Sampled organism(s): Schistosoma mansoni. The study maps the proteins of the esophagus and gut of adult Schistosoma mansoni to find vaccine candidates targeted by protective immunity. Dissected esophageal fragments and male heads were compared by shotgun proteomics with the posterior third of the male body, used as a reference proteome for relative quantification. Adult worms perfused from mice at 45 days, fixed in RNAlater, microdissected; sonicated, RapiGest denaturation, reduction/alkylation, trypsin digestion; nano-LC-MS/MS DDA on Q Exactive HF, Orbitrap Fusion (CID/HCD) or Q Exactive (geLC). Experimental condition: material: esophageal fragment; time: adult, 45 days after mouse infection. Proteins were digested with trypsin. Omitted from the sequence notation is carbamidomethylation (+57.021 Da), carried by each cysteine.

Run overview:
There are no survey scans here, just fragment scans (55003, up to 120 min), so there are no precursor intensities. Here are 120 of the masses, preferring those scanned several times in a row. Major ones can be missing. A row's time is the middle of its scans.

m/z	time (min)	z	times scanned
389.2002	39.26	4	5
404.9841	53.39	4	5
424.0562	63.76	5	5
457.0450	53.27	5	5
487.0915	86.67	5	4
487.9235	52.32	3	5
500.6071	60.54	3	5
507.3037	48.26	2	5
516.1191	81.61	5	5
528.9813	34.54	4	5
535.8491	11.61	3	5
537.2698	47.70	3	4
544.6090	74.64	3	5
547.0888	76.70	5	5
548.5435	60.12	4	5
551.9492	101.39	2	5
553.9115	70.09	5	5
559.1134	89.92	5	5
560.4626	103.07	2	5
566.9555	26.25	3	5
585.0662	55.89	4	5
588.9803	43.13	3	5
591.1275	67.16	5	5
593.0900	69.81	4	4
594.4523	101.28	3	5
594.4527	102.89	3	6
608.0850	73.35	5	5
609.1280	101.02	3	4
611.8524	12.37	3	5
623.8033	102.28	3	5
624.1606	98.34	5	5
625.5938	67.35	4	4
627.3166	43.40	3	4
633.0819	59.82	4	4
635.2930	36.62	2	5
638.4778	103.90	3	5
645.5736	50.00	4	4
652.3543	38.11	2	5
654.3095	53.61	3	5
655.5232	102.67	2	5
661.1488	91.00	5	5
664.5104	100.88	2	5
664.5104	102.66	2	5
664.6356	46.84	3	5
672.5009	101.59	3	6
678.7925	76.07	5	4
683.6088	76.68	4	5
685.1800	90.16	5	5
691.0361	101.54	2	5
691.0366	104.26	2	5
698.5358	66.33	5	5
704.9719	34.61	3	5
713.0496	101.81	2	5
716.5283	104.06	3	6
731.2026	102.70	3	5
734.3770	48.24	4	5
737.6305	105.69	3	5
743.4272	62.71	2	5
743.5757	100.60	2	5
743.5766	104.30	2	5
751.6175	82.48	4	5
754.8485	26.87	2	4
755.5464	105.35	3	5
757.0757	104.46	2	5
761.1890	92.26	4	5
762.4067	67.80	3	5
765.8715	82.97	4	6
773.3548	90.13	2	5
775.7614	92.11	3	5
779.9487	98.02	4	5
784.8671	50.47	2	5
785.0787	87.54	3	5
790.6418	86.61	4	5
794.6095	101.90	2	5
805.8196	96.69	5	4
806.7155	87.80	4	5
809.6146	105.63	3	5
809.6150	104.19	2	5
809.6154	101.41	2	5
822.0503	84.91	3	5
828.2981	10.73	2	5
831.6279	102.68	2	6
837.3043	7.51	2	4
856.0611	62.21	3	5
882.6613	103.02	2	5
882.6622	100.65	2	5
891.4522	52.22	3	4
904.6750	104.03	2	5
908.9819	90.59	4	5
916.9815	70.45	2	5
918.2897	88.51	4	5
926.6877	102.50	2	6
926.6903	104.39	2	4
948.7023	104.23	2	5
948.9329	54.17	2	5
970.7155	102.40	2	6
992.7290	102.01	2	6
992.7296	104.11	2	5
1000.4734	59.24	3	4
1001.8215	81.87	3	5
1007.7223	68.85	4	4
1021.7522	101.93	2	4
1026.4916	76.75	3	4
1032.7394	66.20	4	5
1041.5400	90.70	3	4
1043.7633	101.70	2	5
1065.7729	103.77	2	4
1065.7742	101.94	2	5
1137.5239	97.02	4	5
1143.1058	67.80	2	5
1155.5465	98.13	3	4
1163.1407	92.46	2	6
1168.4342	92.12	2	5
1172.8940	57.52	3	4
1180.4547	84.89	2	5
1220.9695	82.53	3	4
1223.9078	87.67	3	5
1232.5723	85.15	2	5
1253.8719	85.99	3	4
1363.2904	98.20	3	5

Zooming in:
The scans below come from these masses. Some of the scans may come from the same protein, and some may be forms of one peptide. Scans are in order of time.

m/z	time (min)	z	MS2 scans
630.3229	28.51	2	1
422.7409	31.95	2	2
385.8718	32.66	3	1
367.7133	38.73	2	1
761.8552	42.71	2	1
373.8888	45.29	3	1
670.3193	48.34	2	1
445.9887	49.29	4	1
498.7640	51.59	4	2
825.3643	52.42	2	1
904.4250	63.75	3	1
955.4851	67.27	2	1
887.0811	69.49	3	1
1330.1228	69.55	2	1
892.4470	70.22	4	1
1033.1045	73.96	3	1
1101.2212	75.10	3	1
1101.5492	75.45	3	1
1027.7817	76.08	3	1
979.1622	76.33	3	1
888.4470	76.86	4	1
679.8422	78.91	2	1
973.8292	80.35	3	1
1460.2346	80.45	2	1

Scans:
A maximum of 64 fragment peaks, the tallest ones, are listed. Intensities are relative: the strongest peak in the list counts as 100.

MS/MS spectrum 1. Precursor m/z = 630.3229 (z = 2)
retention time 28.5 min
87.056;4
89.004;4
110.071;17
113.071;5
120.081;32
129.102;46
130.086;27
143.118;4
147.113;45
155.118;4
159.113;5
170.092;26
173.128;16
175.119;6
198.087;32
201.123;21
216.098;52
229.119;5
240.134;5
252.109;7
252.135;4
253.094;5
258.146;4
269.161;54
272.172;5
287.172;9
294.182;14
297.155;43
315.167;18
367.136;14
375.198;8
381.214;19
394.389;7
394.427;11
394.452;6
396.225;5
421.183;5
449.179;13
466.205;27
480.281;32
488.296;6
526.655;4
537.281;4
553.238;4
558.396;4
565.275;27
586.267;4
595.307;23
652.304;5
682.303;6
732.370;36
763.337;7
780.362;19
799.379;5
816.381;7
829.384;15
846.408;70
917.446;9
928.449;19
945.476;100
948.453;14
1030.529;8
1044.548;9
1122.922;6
Labelled peaks: y1 +K (147.113) | y2 +F (294.182) | y3 +S (381.214) | y4 +V (480.281) | y5 +D (595.307) | y6 +H (732.370) | y7 +N (846.408) | y8 +V (945.476) | y9 +V (1044.548) | b3 +GGT (216.098) | b4 +V (315.167) | b8 (780.362) | y1-H2O (129.102) | y1-NH3 (130.086) | y7-NH3 (829.384) | y8-NH3 (928.449) | b3-H2O (198.087) | b4-H2O (297.155) | b5-H2O (396.225) | b8-NH3 (763.337) | b10-H2O (948.453) | a2 (87.056) | a4 (287.172) | int(TV-CO) (173.128) | int(TV) (201.123) | int(GTV-H2O) (240.134) | int(NH) (252.109) | int(HD) (253.094) | int(GTV) (258.146) | int(NHD) (367.136) | int(VNHD) (466.205) | imm. H (110.071) | imm. F (120.081)
Peptide candidates: {"GGTVVNHDVSFK": "high"}
Source protein: dihydropyrimidinase (A0A3Q0KI64)

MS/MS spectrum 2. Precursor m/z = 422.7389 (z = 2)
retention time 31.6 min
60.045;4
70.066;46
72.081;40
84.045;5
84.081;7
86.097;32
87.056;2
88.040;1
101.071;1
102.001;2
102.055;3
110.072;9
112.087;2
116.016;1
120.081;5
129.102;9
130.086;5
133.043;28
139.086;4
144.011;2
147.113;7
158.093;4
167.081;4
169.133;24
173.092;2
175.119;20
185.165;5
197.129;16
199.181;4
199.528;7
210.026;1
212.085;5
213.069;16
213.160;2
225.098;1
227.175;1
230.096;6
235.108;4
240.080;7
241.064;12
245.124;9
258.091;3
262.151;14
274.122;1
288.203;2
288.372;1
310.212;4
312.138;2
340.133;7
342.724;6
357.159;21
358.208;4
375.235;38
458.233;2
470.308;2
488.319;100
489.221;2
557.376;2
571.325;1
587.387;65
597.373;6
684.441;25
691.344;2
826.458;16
Labelled peaks: y1 +R (175.119) | y2 +S (262.151) | y3 +I (375.235) | y4 +L (488.319) | y5 +V (587.387) | y6 +P (684.441) | y6++ (342.724) | b2 +CP (258.091) | b3 +V (357.159) | y1-NH3 (158.093) | y2-NH3 (245.124) | y3-NH3 (358.208) | y4-H2O (470.308) | b2-H2O (240.080) | a1 (133.043) | a2 (230.096) | int(PV-CO) (169.133) | int(VL-CO) (185.165) | int(PV) (197.129) | int(LI-CO) (199.181) | int(VL) (213.160) | int(LI) (227.175) | int(PVL) (310.212) | imm. S (60.045) | imm. P (70.066) | imm. V (72.081) | imm. L/I (86.097) | imm. R-NH3 (112.087)
Peptide candidates: {"CPVLISR": "high"}
Source protein: dihydropyrimidinase (A0A3Q0KI64)

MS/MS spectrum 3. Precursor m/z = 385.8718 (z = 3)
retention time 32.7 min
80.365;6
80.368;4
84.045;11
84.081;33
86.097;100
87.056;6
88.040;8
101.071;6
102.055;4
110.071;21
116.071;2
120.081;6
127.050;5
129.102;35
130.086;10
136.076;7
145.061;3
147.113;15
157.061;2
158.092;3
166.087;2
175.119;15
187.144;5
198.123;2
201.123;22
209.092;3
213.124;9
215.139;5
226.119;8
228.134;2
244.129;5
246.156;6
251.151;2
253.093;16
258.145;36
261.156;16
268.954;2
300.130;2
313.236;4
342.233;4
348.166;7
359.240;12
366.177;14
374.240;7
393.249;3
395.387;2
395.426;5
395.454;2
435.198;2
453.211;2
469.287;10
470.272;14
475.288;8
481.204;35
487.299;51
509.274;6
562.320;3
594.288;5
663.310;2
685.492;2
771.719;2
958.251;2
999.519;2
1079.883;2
Labelled peaks: y1 +K (147.113) | y2 +N (261.156) | y3 +L (374.240) | y4 +T (475.288) | y5 +S (562.320) | b3 +DIH (366.177) | b4 +D (481.204) | b5 +I (594.288) | y1-H2O (129.102) | y1-NH3 (130.086) | y2-NH3 (244.129) | b3-H2O (348.166) | b6-H2O (663.310) | a1 (88.040) | a2 (201.123) | a4 (453.211) | int(TL-CO) (187.144) | int(TL) (215.139) | int(LN) (228.134) | int(IH) (251.151) | int(HD) (253.093) | imm. K-NH3 (84.081) | imm. L/I (86.097) | imm. N (87.056) | imm. H (110.071)
Peptide candidates: {"DIHDISTLNK": "high"}
Source protein: Putative mitochondria associated granulocyte macrophage csf signaling molecule (G4VF32)

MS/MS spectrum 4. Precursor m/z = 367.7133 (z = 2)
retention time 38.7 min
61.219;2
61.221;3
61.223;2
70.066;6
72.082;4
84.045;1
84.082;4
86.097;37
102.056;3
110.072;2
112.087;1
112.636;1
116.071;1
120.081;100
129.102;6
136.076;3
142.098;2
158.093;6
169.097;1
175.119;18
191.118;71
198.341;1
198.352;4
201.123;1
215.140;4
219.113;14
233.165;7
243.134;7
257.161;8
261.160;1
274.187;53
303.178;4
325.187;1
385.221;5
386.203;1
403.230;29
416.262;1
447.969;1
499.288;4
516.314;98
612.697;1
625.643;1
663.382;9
Labelled peaks: no assignments
Peptide candidates: no confident match

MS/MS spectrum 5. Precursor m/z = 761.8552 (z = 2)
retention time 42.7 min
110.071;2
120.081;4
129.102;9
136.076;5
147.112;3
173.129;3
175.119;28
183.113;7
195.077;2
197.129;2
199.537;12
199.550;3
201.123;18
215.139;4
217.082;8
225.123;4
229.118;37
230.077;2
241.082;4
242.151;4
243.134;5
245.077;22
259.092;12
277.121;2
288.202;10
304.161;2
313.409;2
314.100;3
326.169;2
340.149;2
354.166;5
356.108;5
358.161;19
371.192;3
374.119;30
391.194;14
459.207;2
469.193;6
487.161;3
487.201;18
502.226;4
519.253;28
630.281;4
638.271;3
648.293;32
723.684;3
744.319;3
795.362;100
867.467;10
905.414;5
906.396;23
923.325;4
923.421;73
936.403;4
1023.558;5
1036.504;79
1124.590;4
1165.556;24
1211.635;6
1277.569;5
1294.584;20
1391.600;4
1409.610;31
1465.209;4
Labelled peaks: y1 +R (175.119) | y2 +E (304.161) | y3 +S (391.194) | y4 +Q (519.253) | y5 +E (648.293) | y6 +F (795.362) | y7 +Q (923.421) | y8 +L (1036.504) | y9 +E (1165.556) | y10 +E (1294.584) | y11 +D (1409.610) | b2 +ID (229.118) | b3 +E (358.161) | b4 +E (487.201) | y4-NH3 (502.226) | y5-H2O (630.281) | y7-H2O (905.414) | y7-NH3 (906.396) | y10-NH3 (1277.569) | y11-H2O (1391.600) | b3-H2O (340.149) | b4-H2O (469.193) | a2 (201.123) | a4 (459.207) | int(EL-CO) (215.139) | int(SE) (217.082) | int(EL-H2O) (225.123) | int(EE-H2O) (241.082) | int(LQ) (242.151) | int(EL) (243.134) | int(DE) (245.077) | int(EE) (259.092) | int(FE) (277.121) | int(DEE-H2O) (356.108) | int(ELQ) (371.192) | int(DEE) (374.119) | imm. F (120.081)
Peptide candidates: {"IDEELQFEQSER": "high"}
Source protein: Putative mitochondria associated granulocyte macrophage csf signaling molecule (G4VF32)

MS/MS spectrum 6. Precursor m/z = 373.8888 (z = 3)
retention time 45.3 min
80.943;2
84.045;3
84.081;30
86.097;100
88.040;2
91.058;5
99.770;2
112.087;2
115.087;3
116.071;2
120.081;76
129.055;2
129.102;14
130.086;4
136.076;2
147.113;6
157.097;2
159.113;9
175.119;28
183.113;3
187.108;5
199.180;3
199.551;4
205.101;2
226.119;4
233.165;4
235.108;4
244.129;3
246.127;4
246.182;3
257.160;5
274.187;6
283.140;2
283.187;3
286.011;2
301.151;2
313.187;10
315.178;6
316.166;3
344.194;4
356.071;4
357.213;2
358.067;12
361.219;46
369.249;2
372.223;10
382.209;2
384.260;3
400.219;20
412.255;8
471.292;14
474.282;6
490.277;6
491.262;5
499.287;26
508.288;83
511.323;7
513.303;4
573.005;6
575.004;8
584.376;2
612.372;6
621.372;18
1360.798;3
Labelled peaks: y1 +R (175.119) | y2 +V (274.187) | y3 +S (361.219) | y4 +F (508.288) | y5 +L (621.372) | b2 +DK (244.129) | b3 +G (301.151) | b4 +V (400.219) | b5 +V (499.287) | b6 +L (612.372) | y2-NH3 (257.160) | y3-NH3 (344.194) | y4-H2O (490.277) | y4-NH3 (491.262) | b2-H2O (226.119) | b3-H2O (283.140) | b4-H2O (382.209) | a1 (88.040) | a4 (372.223) | a5 (471.292) | a6 (584.376) | int(GV-CO) (129.102) | int(GV) (157.097) | int(SV-CO) (159.113) | int(SV) (187.108) | int(FS) (235.108) | int(GVVL) (369.249) | int(KGVV) (384.260) | imm. K-NH3 (84.081) | imm. L/I (86.097) | imm. R-NH3 (112.087) | imm. F (120.081)
Peptide candidates: {"DKGVVLFSVR": "high"}
Source protein: dihydropyrimidinase (A0A3Q0KI64)

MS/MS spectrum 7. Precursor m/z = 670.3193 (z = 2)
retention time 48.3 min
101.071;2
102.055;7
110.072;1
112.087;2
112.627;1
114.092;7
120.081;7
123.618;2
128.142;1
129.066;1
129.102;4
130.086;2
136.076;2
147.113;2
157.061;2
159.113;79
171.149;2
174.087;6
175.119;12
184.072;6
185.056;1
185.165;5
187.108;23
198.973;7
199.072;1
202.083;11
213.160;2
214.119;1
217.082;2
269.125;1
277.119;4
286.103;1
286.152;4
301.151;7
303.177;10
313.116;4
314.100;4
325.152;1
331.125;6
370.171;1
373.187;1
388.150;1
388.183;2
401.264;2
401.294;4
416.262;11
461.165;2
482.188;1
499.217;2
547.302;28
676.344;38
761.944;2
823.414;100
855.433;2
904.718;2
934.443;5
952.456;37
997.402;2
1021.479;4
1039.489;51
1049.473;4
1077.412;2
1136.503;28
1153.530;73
Labelled peaks: y1 +R (175.119) | y2 +Q (303.177) | y3 +L (416.262) | y4 +M (547.302) | y5 +E (676.344) | y6 +F (823.414) | y7 +E (952.456) | y8 +S (1039.489) | y9 +N (1153.530) | b2 +SV (187.108) | b3 +N (301.151) | b4 +S (388.183) | y2-NH3 (286.152) | y7-H2O (934.443) | y8-H2O (1021.479) | y9-NH3 (1136.503) | b4-H2O (370.171) | b5-H2O (499.217) | a2 (159.113) | int(NS-CO) (174.087) | int(NS-H2O) (184.072) | int(SE-H2O) (199.072) | int(NS) (202.083) | int(VN) (214.119) | int(SE) (217.082) | int(EF) (277.119) | int(NSE-H2O) (313.116) | int(NSE) (331.125) | int(MLQ) (373.187) | imm. Q (101.071) | imm. E (102.055) | imm. R-NH3 (112.087) | imm. F (120.081)
Peptide candidates: {"SVNSEFEMLQR": "high"}
Source protein: dihydropyrimidinase (A0A3Q0KI64)

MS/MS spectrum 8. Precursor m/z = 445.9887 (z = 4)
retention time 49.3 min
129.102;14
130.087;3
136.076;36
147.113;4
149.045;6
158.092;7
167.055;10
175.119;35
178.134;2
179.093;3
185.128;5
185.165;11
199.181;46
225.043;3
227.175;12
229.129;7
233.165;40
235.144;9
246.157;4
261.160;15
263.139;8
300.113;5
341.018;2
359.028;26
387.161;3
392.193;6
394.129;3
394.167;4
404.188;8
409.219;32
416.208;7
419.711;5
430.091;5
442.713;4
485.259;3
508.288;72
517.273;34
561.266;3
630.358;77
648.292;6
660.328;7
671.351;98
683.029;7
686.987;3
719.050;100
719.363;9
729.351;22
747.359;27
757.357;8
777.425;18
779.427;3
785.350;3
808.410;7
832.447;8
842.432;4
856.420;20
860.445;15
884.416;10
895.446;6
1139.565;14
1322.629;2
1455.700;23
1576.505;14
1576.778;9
Labelled peaks: y1 +R (175.119) | y2 +A (246.157) | y3 +Y (409.219) | y4 +V (508.288) | y5 +Y (671.351) | y6 +H (808.410) | y7 +S (895.446) | y9 +PF (1139.565) | y11 +CR (1455.700) | b2 +LL (227.175) | y1-NH3 (158.092) | y2-NH3 (229.129) | y3-NH3 (392.193) | a2 (199.181) | int(VCR) (416.208) | imm. Y (136.076)
Peptide candidates: {"LLVCRPFSHYVYAR": "high"}
Source protein: dihydropyrimidinase (A0A3Q0KI64)

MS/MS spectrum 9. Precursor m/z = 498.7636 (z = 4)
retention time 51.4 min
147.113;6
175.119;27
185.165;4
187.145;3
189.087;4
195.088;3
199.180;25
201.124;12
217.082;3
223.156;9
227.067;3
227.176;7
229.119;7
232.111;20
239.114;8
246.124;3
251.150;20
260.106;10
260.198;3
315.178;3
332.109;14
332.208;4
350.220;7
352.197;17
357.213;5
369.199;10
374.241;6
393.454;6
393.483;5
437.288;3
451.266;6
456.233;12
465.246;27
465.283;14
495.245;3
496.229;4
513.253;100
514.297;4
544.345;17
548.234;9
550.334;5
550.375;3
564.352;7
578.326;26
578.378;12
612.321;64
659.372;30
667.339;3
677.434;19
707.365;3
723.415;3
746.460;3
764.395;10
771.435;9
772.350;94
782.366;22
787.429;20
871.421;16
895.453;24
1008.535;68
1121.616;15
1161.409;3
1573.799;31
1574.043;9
Labelled peaks: y1 +R (175.119) | y3 +GH (369.199) | y4 +S (456.233) | y5 +G (513.253) | y6 +V (612.321) | y7 +C (772.350) | y8 +V (871.421) | b2 +LL (227.176) | b4 +TH (465.283) | b6 +LV (677.434) | b9 +SED (1008.535) | b10 +L (1121.616) | y5-H2O (495.245) | y5-NH3 (496.229) | b7-H2O (746.460) | a2 (199.180) | a4 (437.288) | int(SE-CO) (189.087) | int(GH) (195.088) | int(DL-CO) (201.124) | int(SE) (217.082) | int(DL) (229.119) | int(VC-CO) (232.111) | int(TH) (239.114) | int(VC) (260.106) | int(SED) (332.109) | int(LTH) (352.197) | int(THLV) (451.266)
Peptide candidates: {"LLTHLVSEDLVCVGSGHR": "high"}
Source protein: dihydropyrimidinase (A0A3Q0KI64)
Probable co-eluting peptide: HLVDLEGADGLNLK, 3+, precursor 498.60. Ions: y1 (147.113) | b2 (251.150) | y2 (260.198) | b3 (350.220) | y3 (374.241) | b4 (465.246) | y5 (544.345) | b5 (578.326) | y6 (659.372) | b7 (764.395) | y8 (787.429)

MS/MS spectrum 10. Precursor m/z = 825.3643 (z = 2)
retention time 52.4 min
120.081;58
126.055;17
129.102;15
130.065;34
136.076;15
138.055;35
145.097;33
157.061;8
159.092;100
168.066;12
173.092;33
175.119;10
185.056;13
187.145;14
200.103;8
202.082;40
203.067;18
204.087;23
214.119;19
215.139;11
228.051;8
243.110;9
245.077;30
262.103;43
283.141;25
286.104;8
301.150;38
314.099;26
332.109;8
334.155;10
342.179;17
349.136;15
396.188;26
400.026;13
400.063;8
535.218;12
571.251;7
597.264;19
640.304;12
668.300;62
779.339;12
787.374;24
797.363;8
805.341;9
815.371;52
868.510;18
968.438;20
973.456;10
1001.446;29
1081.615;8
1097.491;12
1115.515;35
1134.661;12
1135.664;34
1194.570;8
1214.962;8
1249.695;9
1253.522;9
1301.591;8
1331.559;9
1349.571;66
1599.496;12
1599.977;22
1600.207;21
Labelled peaks: y2 +NE (262.103) | y3 +S (349.136) | y4 +W (535.218) | y13 (1349.571) | b2 +TA (173.092) | b3 +Q (301.150) | b11 (968.438) | b12 +F (1115.515) | b13 +W (1301.591) | y2-NH3 (245.077) | y3-NH3 (332.109) | y13-H2O (1331.559) | b3-H2O (283.141) | b12-H2O (1097.491) | a2 (145.097) | int(GGS) (202.082) | int(PPGGS) (396.188) | imm. F (120.081) | imm. W (159.092)
Peptide candidates: {"TAQPPGGSSNAFWSNE": "fairly high"}
Source protein: dihydropyrimidinase (A0A3Q0KI64)

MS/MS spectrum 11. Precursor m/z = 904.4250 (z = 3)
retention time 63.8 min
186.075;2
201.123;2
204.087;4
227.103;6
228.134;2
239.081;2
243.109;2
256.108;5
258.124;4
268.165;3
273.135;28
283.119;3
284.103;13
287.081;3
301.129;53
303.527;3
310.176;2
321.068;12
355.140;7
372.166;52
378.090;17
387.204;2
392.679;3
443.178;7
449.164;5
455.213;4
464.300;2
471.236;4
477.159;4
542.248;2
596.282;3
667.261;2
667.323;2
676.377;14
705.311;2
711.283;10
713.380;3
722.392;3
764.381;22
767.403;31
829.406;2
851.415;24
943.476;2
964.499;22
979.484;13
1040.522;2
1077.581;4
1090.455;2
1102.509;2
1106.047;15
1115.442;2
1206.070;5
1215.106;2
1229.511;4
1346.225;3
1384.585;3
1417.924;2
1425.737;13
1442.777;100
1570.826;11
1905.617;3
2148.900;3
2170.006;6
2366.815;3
Labelled peaks: y6 (767.403) | y8 +PD (979.484) | y12 (1442.777) | y18 (2170.006) | y21++ +AVA (1206.070) | b2 +NW (301.129) | b3 +A (372.166) | b4 +V (471.236) | y12-NH3 (1425.737) | y12-NH3++ (713.380) | b2-H2O (283.119) | b2-NH3 (284.103) | b3-NH3 (355.140) | b6-NH3 (596.282) | a2 (273.135) | int(LS) (201.123) | int(WA) (258.124) | int(PPLR) (464.300) | int(PPLRPD) (676.377)
Peptide candidates: {"NWAVAASYMCDPPLRPDTYLSQR": "fairly high"}
Source protein: dihydropyrimidinase (A0A3Q0KI64)

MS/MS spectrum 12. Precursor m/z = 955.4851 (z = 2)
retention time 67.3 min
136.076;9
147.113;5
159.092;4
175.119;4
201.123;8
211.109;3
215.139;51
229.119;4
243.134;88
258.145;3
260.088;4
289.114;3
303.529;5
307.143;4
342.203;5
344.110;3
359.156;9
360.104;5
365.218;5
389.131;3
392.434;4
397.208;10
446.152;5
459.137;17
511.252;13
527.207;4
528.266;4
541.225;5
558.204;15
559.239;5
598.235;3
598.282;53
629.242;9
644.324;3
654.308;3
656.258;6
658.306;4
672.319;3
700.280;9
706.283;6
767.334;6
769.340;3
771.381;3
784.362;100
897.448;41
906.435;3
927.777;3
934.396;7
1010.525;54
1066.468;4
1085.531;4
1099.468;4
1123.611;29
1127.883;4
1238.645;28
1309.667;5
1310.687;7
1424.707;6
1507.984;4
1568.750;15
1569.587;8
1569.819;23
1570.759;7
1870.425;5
Labelled peaks: y1 +K (147.113) | y3 +SY (397.208) | y4 +N (511.252) | y5 +S (598.282) | y6 +W (784.362) | y7 +I (897.448) | y8 +L (1010.525) | y9 +I (1123.611) | y10 +D (1238.645) | y11 +A (1309.667) | y12 +D (1424.707) | y14 +GS (1568.750) | b2 +IE (243.134) | b3 +V (342.203) | b7 (672.319) | y6-NH3 (767.334) | b7-H2O (654.308) | b8-H2O (769.340) | a2 (215.139) | a7 (644.324) | int(EV-CO) (201.123) | int(EV-H2O) (211.109) | int(EV) (229.119) | int(GSD) (260.088) | int(SNS) (289.114) | int(VGSD) (359.156) | int(SDAD) (389.131) | imm. Y (136.076) | imm. W (159.092)
Peptide candidates: {"IEVGSDADILIWSNSYK": "high"}
Source protein: dihydropyrimidinase (A0A3Q0KI64)

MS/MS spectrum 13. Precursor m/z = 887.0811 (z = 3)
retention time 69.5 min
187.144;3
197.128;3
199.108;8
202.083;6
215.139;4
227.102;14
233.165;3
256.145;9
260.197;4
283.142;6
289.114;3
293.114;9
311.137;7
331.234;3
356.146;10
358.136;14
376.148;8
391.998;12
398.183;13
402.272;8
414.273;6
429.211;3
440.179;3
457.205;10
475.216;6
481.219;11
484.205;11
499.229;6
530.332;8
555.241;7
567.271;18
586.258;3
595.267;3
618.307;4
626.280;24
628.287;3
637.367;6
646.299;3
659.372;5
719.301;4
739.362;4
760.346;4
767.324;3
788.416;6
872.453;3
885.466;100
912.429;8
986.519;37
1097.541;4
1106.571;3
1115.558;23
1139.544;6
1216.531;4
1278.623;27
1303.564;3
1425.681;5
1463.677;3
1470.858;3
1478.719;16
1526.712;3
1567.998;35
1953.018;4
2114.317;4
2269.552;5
Labelled peaks: y2 +IK (260.197) | y3 +A (331.234) | y4 +A (402.272) | y5 +Q (530.332) | y6 +E (659.372) | y7 +E (788.416) | y8 +P (885.466) | y9 +T (986.519) | y10 +E (1115.558) | y11 +Y (1278.623) | y12 +F (1425.681) | b3 +SSN (289.114) | b4 +S (376.148) | b5 +V (475.216) | y10-H2O (1097.541) | b4-H2O (358.136) | b5-H2O (457.205) | b7-NH3 (719.301) | b11-H2O (1216.531) | int(TP) (199.108) | int(SN) (202.083) | int(PE) (227.102) | int(FY-CO) (283.142) | int(YE) (293.114) | int(FY) (311.137) | int(PEE) (356.146) | int(NPW) (398.183) | int(PEEQ) (484.205) | int(PWNT) (499.229) | int(PEEQA) (555.241) | int(PEEQAA) (626.280) | int(PWNTF) (646.299)
Peptide candidates: {"SSNSVFNPWNTFYETPEEQAAIK": "high"}
Source protein: NADH dehydrogenase [ubiquinone] 1 beta subcomplex subunit 4 (G4VPS8)

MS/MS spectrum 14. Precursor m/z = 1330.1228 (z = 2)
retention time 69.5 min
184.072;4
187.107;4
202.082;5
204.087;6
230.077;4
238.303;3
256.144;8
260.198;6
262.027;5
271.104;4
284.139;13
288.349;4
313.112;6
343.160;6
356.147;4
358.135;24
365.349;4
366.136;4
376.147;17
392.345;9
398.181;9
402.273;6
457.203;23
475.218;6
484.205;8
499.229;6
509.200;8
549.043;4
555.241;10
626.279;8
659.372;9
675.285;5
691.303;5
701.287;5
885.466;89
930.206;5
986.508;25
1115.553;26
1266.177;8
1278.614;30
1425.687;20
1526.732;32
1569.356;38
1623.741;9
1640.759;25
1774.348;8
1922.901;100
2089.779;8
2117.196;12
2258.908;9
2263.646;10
The same neutral mass as scan 13, at another charge and at about the same time. Shared peaks include that scan's y2, y4, y6, y8, y9, y10, y11 and y12.
Labelled peaks: y2 +IK (260.198) | y4 +AA (402.273) | y6 +EQ (659.372) | y8 +PE (885.466) | y9 +T (986.508) | y10 +E (1115.553) | y11 +Y (1278.614) | y12 +F (1425.687) | y13 +T (1526.732) | y14 +N (1640.759) | b4 (376.147) | b5 +V (475.218) | y14-NH3 (1623.741) | b3-H2O (271.104) | b4-H2O (358.135) | b5-H2O (457.203) | int(SN-H2O) (184.072) | int(SV) (187.107) | int(SN) (202.082) | int(PW-CO) (256.144) | int(PW) (284.139) | int(PEE) (356.147) | int(NPW) (398.181) | int(PEEQ) (484.205) | int(PWNT) (499.229) | int(PEEQA) (555.241) | int(PEEQAA) (626.279)
Peptide candidates: {"SSNSVFNPWNTFYETPEEQAAIK": "high"}
Source protein: NADH dehydrogenase [ubiquinone] 1 beta subcomplex subunit 4 (G4VPS8)

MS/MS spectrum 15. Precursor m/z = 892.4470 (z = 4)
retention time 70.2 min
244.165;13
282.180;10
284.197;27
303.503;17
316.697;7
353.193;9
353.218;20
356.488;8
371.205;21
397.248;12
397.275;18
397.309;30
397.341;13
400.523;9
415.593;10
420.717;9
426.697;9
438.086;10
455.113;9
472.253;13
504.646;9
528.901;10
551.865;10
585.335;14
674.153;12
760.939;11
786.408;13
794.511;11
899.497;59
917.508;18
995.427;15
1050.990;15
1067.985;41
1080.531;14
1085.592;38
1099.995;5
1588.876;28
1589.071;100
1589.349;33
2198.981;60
Labelled peaks: y3 +HSK (371.205) | y4 +T (472.253) | y5 +L (585.335) | y19 (2198.981) | y19++ (1099.995) | b3 +GIL (284.197) | b9 (917.508) | b11 +PA (1085.592) | y3-H2O (353.193) | b8-H2O (786.408) | b9-H2O (899.497) | int(IPA) (282.180) | int(PAIA) (353.218) | int(VPLS) (397.248)
Peptide candidates: {"GILFGQTSIPAIAVPLSLM[+15.9949]NCDDHSNDVLTHSK": "low"}
Source protein: dihydropyrimidinase (A0A3Q0KI64), if the peptide is right

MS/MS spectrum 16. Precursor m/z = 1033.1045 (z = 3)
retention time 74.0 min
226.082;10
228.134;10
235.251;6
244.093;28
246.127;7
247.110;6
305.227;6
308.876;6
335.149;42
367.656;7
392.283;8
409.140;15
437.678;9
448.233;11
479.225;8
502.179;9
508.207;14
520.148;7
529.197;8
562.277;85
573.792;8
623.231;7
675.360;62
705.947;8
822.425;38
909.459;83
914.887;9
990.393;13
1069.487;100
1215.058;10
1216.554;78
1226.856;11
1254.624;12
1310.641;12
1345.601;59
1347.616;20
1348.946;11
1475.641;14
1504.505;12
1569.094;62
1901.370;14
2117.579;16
Labelled peaks: y2 +CR (335.149) | y3 +I (448.233) | y4 +N (562.277) | y5 +L (675.360) | y6 +F (822.425) | y7 +S (909.459) | y8 +C (1069.487) | y9 +F (1216.554) | y10 +E (1345.601) | b4 (409.140) | b5 +V (508.207) | b6 +D (623.231) | b3-H2O (244.093) | int(IN) (228.134) | int(M[+15.9949]V) (247.110) | int(NEEE) (502.179)
Peptide candidates: {"SSSM[+15.9949]VDNEQCIINEEEFCSFLNICR": "high"}
Source protein: dihydropyrimidinase (A0A3Q0KI64)

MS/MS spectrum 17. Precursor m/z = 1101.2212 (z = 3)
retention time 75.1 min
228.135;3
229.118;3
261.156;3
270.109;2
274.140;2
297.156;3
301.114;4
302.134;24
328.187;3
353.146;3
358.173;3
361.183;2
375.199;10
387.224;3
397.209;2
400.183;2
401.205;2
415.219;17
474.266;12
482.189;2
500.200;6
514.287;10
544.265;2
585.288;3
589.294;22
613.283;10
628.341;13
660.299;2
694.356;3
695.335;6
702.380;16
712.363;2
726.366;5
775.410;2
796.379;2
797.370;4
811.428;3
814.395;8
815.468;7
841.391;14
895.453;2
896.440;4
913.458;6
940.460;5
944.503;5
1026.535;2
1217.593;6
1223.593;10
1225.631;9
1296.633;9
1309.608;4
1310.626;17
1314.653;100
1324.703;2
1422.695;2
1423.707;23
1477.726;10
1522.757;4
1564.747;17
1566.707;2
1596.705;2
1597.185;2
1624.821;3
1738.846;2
Labelled peaks: y2 +NK (261.156) | y3 +N (375.199) | y4 +V (474.266) | y5 +D (589.294) | y6 +I (702.380) | y7 +I (815.468) | y8 +E (944.503) | y11 +DGT (1217.593) | y12 +P (1314.653) | y13 +Y (1477.726) | y14 +S (1564.747) | y16++ +NL (896.440) | b3 +SDV (302.134) | b4 +L (415.219) | b5 +V (514.287) | b8 +ENG (814.395) | b9 +V (913.458) | b12 +IQA (1225.631) | b13 +V (1324.703) | b16 +GEN (1624.821) | y3-NH3 (358.173) | y12-H2O (1296.633) | b4-H2O (397.209) | b8-H2O (796.379) | b8-NH3 (797.370) | b9-H2O (895.453) | a3 (274.140) | a4 (387.224) | int(NL) (228.135) | int(PDG) (270.109) | int(ENG) (301.114) | int(DVL) (328.187) | int(VENG) (400.183) | int(GTEI) (401.205) | int(PDGTE) (500.200) | int(PDGTEI) (613.283)
Peptide candidates: {"SDVLVENGVIQAVGENLSYPDGTEIIDVNNK": "high"}
Source protein: dihydropyrimidinase (A0A3Q0KI64)
Probable co-eluting peptide: DLYANTVLSGGTTMFPGIADR, 2+, precursor 1100.04. Ions: b2 (229.118) | y3 (361.183) | y6 (628.341) | y7 (775.410) | y14 (1422.695)

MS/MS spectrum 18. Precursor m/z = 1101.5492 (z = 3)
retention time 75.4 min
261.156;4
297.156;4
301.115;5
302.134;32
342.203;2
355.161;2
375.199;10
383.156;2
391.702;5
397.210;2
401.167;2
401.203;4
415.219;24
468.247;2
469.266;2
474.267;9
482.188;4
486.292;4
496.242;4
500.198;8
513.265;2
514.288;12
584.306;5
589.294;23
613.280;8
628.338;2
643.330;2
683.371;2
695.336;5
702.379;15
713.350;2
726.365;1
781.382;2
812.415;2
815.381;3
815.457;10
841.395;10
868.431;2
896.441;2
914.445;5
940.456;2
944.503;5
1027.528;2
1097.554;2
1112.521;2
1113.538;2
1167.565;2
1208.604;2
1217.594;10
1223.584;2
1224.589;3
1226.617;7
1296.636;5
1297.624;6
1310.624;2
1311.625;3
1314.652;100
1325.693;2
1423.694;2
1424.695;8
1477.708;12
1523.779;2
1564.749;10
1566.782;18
Compared with scan 17, this peptide measures about 0.98 Da heavier. The peaks in common include that scan's y6, y7, y8, y11, y12, y13, y14 and y16++. Moved by the same mass: that scan's b8 to 815.381, b9 to 914.445, b12 to 1226.617, b13 to 1325.693.
Labelled peaks: y2 +NK (261.156) | y3 +N (375.199) | y4 +V (474.267) | y5 +D (589.294) | y6 +I (702.379) | y7 +I (815.457) | y8 +E (944.503) | y11 +DGT (1217.594) | y12 +P (1314.652) | y13 +Y (1477.708) | y14 +S (1564.749) | y16++ +NL (896.441) | b3 +SDV (302.134) | b4 +L (415.219) | b5 +V (514.288) | b6 +E (643.330) | b8 +N[+0.9840]G (815.381) | b9 +V (914.445) | b10 +I (1027.528) | b12 +QA (1226.617) | b13 +V (1325.693) | y12-H2O (1296.636) | y12-NH3 (1297.624) | b4-H2O (397.210) | b12-H2O (1208.604) | a5 (486.292) | int(GEN) (301.115) | int(LVE) (342.203) | int(VEN[+0.9840]G) (401.167) | int(GTEI) (401.203) | int(PDGTE) (500.198) | int(PDGTEI) (613.280)
Peptide candidates: {"SDVLVEN[+0.9840]GVIQAVGENLSYPDGTEIIDVNNK": "fairly high"}
Source protein: dihydropyrimidinase (A0A3Q0KI64)

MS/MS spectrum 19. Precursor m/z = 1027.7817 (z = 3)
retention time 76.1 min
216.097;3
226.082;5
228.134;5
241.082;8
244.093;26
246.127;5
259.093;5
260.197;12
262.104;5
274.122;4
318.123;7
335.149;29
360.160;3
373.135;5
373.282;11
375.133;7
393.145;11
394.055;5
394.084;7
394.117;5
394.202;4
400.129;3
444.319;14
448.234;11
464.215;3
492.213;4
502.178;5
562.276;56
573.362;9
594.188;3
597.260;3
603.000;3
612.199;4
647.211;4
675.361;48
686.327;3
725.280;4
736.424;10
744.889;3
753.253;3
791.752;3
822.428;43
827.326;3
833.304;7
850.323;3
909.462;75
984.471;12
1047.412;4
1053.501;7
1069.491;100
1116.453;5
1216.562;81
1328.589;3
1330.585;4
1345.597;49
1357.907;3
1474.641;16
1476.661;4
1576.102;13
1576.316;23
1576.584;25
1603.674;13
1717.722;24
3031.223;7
Compared with scan 16, this peptide measures about 15.97 Da lighter. The peaks in common include that scan's y3, y4, y5, y6, y7, y8, y9 and y10.
Labelled peaks: y2 +CR (335.149) | y3 +I (448.234) | y4 +N (562.276) | y5 +L (675.361) | y6 +F (822.428) | y7 +S (909.462) | y8 +C (1069.491) | y9 +F (1216.562) | y10 +E (1345.597) | y11 +E (1474.641) | y12 +E (1603.674) | y13 +N (1717.722) | b3 +SSS (262.104) | b4 +M (393.145) | b5 +V (492.213) | b8 +DNE (850.323) | y2-NH3 (318.123) | y10-NH3 (1328.589) | b3-H2O (244.093) | b4-H2O (375.133) | b8-NH3 (833.304) | a5 (464.215) | int(IN) (228.134) | int(EE-H2O) (241.082) | int(CI-CO) (246.127) | int(EE) (259.093) | int(CI) (274.122) | int(NEE) (373.135) | int(NEEE) (502.178)
Peptide candidates: {"SSSMVDNEQCIINEEEFCSFLNICR": "fairly high"}
Source protein: dihydropyrimidinase (A0A3Q0KI64)

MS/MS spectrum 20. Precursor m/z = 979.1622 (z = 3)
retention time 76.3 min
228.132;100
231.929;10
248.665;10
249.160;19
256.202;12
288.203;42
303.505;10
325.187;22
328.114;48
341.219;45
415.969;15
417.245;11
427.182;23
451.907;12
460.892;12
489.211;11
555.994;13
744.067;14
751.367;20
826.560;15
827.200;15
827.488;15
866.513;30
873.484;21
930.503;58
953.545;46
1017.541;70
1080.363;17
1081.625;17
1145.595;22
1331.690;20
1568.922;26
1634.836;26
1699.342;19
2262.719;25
Labelled peaks: y2 +LR (288.203) | y7 (873.484) | y8 +G (930.503) | y9 +S (1017.541) | y10 +Q (1145.595) | b2 +NI (228.132) | b3 +L (341.219) | y8-CH4SO (866.513) | y9-CH4SO (953.545) | y12-CH4SO (1331.690) | int(PNL) (325.187) | int(PDD) (328.114) | int(PDDV) (427.182)
Peptide candidates: {"NILPDDVPNLFSNTSYQSGPEM[+15.9949]VILR": "fairly high"}
Source protein: dihydropyrimidinase (A0A3Q0KI64)

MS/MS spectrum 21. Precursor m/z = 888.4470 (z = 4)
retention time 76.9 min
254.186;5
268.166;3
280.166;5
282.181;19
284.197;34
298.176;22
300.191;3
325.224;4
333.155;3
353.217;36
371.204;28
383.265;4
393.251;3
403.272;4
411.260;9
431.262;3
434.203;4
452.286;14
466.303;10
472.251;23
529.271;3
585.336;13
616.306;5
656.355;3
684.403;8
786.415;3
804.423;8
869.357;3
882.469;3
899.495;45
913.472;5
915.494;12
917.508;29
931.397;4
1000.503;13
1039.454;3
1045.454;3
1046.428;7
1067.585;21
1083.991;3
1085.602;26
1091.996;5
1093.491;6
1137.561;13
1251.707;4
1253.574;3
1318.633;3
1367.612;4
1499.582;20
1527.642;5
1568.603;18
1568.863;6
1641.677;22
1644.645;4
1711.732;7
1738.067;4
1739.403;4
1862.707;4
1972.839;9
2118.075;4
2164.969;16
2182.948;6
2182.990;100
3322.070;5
Labelled peaks: y3 +HSK (371.204) | y4 +T (472.251) | y5 +L (585.336) | y6 +V (684.403) | y8 +ND (913.472) | y9 +S (1000.503) | y10 +H (1137.561) | y12 +DD (1367.612) | y13 +C (1527.642) | y14 +N (1641.677) | y17 +SLM (1972.839) | y19 +PL (2182.990) | y19++ (1091.996) | b3 +GIL (284.197) | b4 +F (431.262) | b8 (804.423) | b9 +I (917.508) | b11 +PA (1085.602) | y19-H2O (2164.969) | b8-H2O (786.415) | b9-H2O (899.495) | b11-H2O (1067.585) | b13-H2O (1251.707) | a4 (403.272) | int(AVP) (268.166) | int(SIP-H2O) (280.166) | int(IPA) (282.181) | int(SIP) (298.176) | int(FGQ) (333.155) | int(PAIA) (353.217) | int(PLSL) (411.260) | int(FGQT) (434.203) | int(PAIAV) (452.286)
Peptide candidates: {"GILFGQTSIPAIAVPLSLMNCDDHSNDVLTHSK": "high"}
Source protein: dihydropyrimidinase (A0A3Q0KI64)

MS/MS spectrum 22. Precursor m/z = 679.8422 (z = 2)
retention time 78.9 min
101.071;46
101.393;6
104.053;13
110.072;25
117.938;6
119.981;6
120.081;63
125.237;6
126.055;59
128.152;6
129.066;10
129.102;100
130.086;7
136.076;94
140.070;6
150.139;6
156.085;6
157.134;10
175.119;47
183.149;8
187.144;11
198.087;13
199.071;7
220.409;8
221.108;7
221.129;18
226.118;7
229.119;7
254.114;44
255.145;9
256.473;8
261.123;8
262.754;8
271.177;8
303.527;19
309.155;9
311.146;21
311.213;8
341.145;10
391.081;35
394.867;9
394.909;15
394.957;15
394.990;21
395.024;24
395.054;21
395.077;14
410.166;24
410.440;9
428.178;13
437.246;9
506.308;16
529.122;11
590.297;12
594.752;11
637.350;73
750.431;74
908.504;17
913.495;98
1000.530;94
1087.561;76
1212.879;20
Labelled peaks: y1 +R (175.119) | y4 +AFI (506.308) | y5 +M (637.350) | y6 +L (750.431) | y7 +Y (913.495) | y8 +S (1000.530) | y9 +S (1087.561) | y2-NH3 (271.177) | b2-H2O (254.114) | b3-H2O (341.145) | b4-H2O (428.178) | imm. Q (101.071) | imm. M (104.053) | imm. F (120.081) | imm. Y (136.076)
Peptide candidates: {"[+42.0106]-TQSSYLMAFIR": "high"}
Source protein: Exocyst complex component Sec8 (A0A3Q0KDL3)

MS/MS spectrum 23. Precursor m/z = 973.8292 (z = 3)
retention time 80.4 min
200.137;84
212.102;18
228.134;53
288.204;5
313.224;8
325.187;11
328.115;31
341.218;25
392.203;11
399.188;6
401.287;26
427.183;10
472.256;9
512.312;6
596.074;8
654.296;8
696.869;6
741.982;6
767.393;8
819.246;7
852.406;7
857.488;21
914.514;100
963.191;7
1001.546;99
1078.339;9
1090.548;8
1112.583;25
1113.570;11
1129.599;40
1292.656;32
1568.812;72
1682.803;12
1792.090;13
Compared with scan 20, this peptide measures about 16.00 Da lighter. The peaks in common include that scan's b2, b3 and y2. Moved by the same mass: scan 20's y7 to 857.488, y8 to 914.514, y9 to 1001.546, y10 to 1129.599.
Labelled peaks: y2 +LR (288.204) | y3 +I (401.287) | y7 (857.488) | y8 +G (914.514) | y9 +S (1001.546) | y10 +Q (1129.599) | y11 +Y (1292.656) | b2 +NI (228.134) | b3 +L (341.218) | b7 (767.393) | y10-NH3 (1112.583) | a2 (200.137) | a3 (313.224) | int(PN) (212.102) | int(PNL) (325.187) | int(PDD) (328.115) | int(PDDV) (427.183) | int(PNLF) (472.256)
Peptide candidates: {"NILPDDVPNLFSNTSYQSGPEMVILR": "fairly high"}
Source protein: dihydropyrimidinase (A0A3Q0KI64)

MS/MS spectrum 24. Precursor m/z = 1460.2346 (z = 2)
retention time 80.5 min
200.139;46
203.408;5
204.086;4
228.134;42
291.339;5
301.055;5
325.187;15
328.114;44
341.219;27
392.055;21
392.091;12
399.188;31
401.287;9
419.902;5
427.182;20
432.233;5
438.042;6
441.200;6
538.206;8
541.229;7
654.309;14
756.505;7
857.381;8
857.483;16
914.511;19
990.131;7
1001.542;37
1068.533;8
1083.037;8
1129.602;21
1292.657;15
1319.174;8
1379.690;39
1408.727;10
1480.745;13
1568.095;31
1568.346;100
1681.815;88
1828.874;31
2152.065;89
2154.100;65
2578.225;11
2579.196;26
Same neutral mass as scan 23, at another charge and at about the same time. Shared peaks include that scan's b2, b3, y3, y7, y8, y9, y10 and y11.
Labelled peaks: y3 +ILR (401.287) | y7 (857.483) | y8 +G (914.511) | y9 +S (1001.542) | y10 +Q (1129.602) | y11 +Y (1292.657) | y12 +S (1379.690) | y13 +T (1480.745) | y15 +SN (1681.815) | y16 +F (1828.874) | b2 +NI (228.134) | b3 +L (341.219) | y19-NH3++ (1068.533) | a2 (200.139) | int(PNL) (325.187) | int(PDD) (328.114) | int(PDDV) (427.182) | int(LPDD) (441.200)
Peptide candidates: {"NILPDDVPNLFSNTSYQSGPEMVILR": "fairly high"}
Source protein: dihydropyrimidinase (A0A3Q0KI64)

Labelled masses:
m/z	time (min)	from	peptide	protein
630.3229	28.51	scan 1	GGTVVNHDVSFK	dihydropyrimidinase (A0A3Q0KI64)
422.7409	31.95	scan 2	CPVLISR	dihydropyrimidinase (A0A3Q0KI64)
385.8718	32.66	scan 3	DIHDISTLNK	Putative mitochondria associated granulocyte macrophage csf signaling molecule (G4VF32)
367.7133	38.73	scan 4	unknown	-
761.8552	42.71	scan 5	IDEELQFEQSER	Putative mitochondria associated granulocyte macrophage csf signaling molecule (G4VF32)
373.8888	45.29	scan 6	DKGVVLFSVR	dihydropyrimidinase (A0A3Q0KI64)
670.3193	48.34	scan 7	SVNSEFEMLQR	dihydropyrimidinase (A0A3Q0KI64)
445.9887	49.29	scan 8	LLVCRPFSHYVYAR	dihydropyrimidinase (A0A3Q0KI64)
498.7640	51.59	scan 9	LLTHLVSEDLVCVGSGHR	dihydropyrimidinase (A0A3Q0KI64)
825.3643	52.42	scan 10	TAQPPGGSSNAFWSNE	dihydropyrimidinase (A0A3Q0KI64)
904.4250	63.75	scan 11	NWAVAASYMCDPPLRPDTYLSQR	dihydropyrimidinase (A0A3Q0KI64)
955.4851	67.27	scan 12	IEVGSDADILIWSNSYK	dihydropyrimidinase (A0A3Q0KI64)
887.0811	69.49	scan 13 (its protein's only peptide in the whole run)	SSNSVFNPWNTFYETPEEQAAIK	NADH dehydrogenase [ubiquinone] 1 beta subcomplex subunit 4 (G4VPS8) (rests on one peptide)
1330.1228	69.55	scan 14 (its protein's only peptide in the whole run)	SSNSVFNPWNTFYETPEEQAAIK	NADH dehydrogenase [ubiquinone] 1 beta subcomplex subunit 4 (G4VPS8) (rests on one peptide)
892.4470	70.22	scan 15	GILFGQTSIPAIAVPLSLM[+15.9949]NCDDHSNDVLTHSK (uncertain)	dihydropyrimidinase (A0A3Q0KI64), if the peptide is right
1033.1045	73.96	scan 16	SSSM[+15.9949]VDNEQCIINEEEFCSFLNICR	dihydropyrimidinase (A0A3Q0KI64)
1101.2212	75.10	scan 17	SDVLVENGVIQAVGENLSYPDGTEIIDVNNK	dihydropyrimidinase (A0A3Q0KI64)
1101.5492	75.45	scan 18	SDVLVEN[+0.9840]GVIQAVGENLSYPDGTEIIDVNNK	dihydropyrimidinase (A0A3Q0KI64)
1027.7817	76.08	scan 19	SSSMVDNEQCIINEEEFCSFLNICR	dihydropyrimidinase (A0A3Q0KI64)
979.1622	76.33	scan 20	NILPDDVPNLFSNTSYQSGPEM[+15.9949]VILR	dihydropyrimidinase (A0A3Q0KI64)
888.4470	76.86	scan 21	GILFGQTSIPAIAVPLSLMNCDDHSNDVLTHSK	dihydropyrimidinase (A0A3Q0KI64)
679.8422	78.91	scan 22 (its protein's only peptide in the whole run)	[+42.0106]-TQSSYLMAFIR	Exocyst complex component Sec8 (A0A3Q0KDL3) (rests on one peptide)
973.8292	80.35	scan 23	NILPDDVPNLFSNTSYQSGPEMVILR	dihydropyrimidinase (A0A3Q0KI64)
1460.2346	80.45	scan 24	NILPDDVPNLFSNTSYQSGPEMVILR	dihydropyrimidinase (A0A3Q0KI64)

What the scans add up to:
- Scans 1, 2, 6, 7, 8, 9, 10, 11, 12, 16, 17, 18, 19, 20, 21, 23 and 24: 13 peptides of dihydropyrimidinase (A0A3Q0KI64). These scans cover residues 15-57, 152-161, 166-190, 253-259, 278-351, 419-435, 441-466, 486-499, 506-516 and 566-581 of its 581 residues. Scan 15 may belong here too.
- Scans 3 and 5: 2 peptides of Putative mitochondria associated granulocyte macrophage csf signaling molecule (G4VF32). These scans cover residues 70-79 and 109-120 of its 134 residues.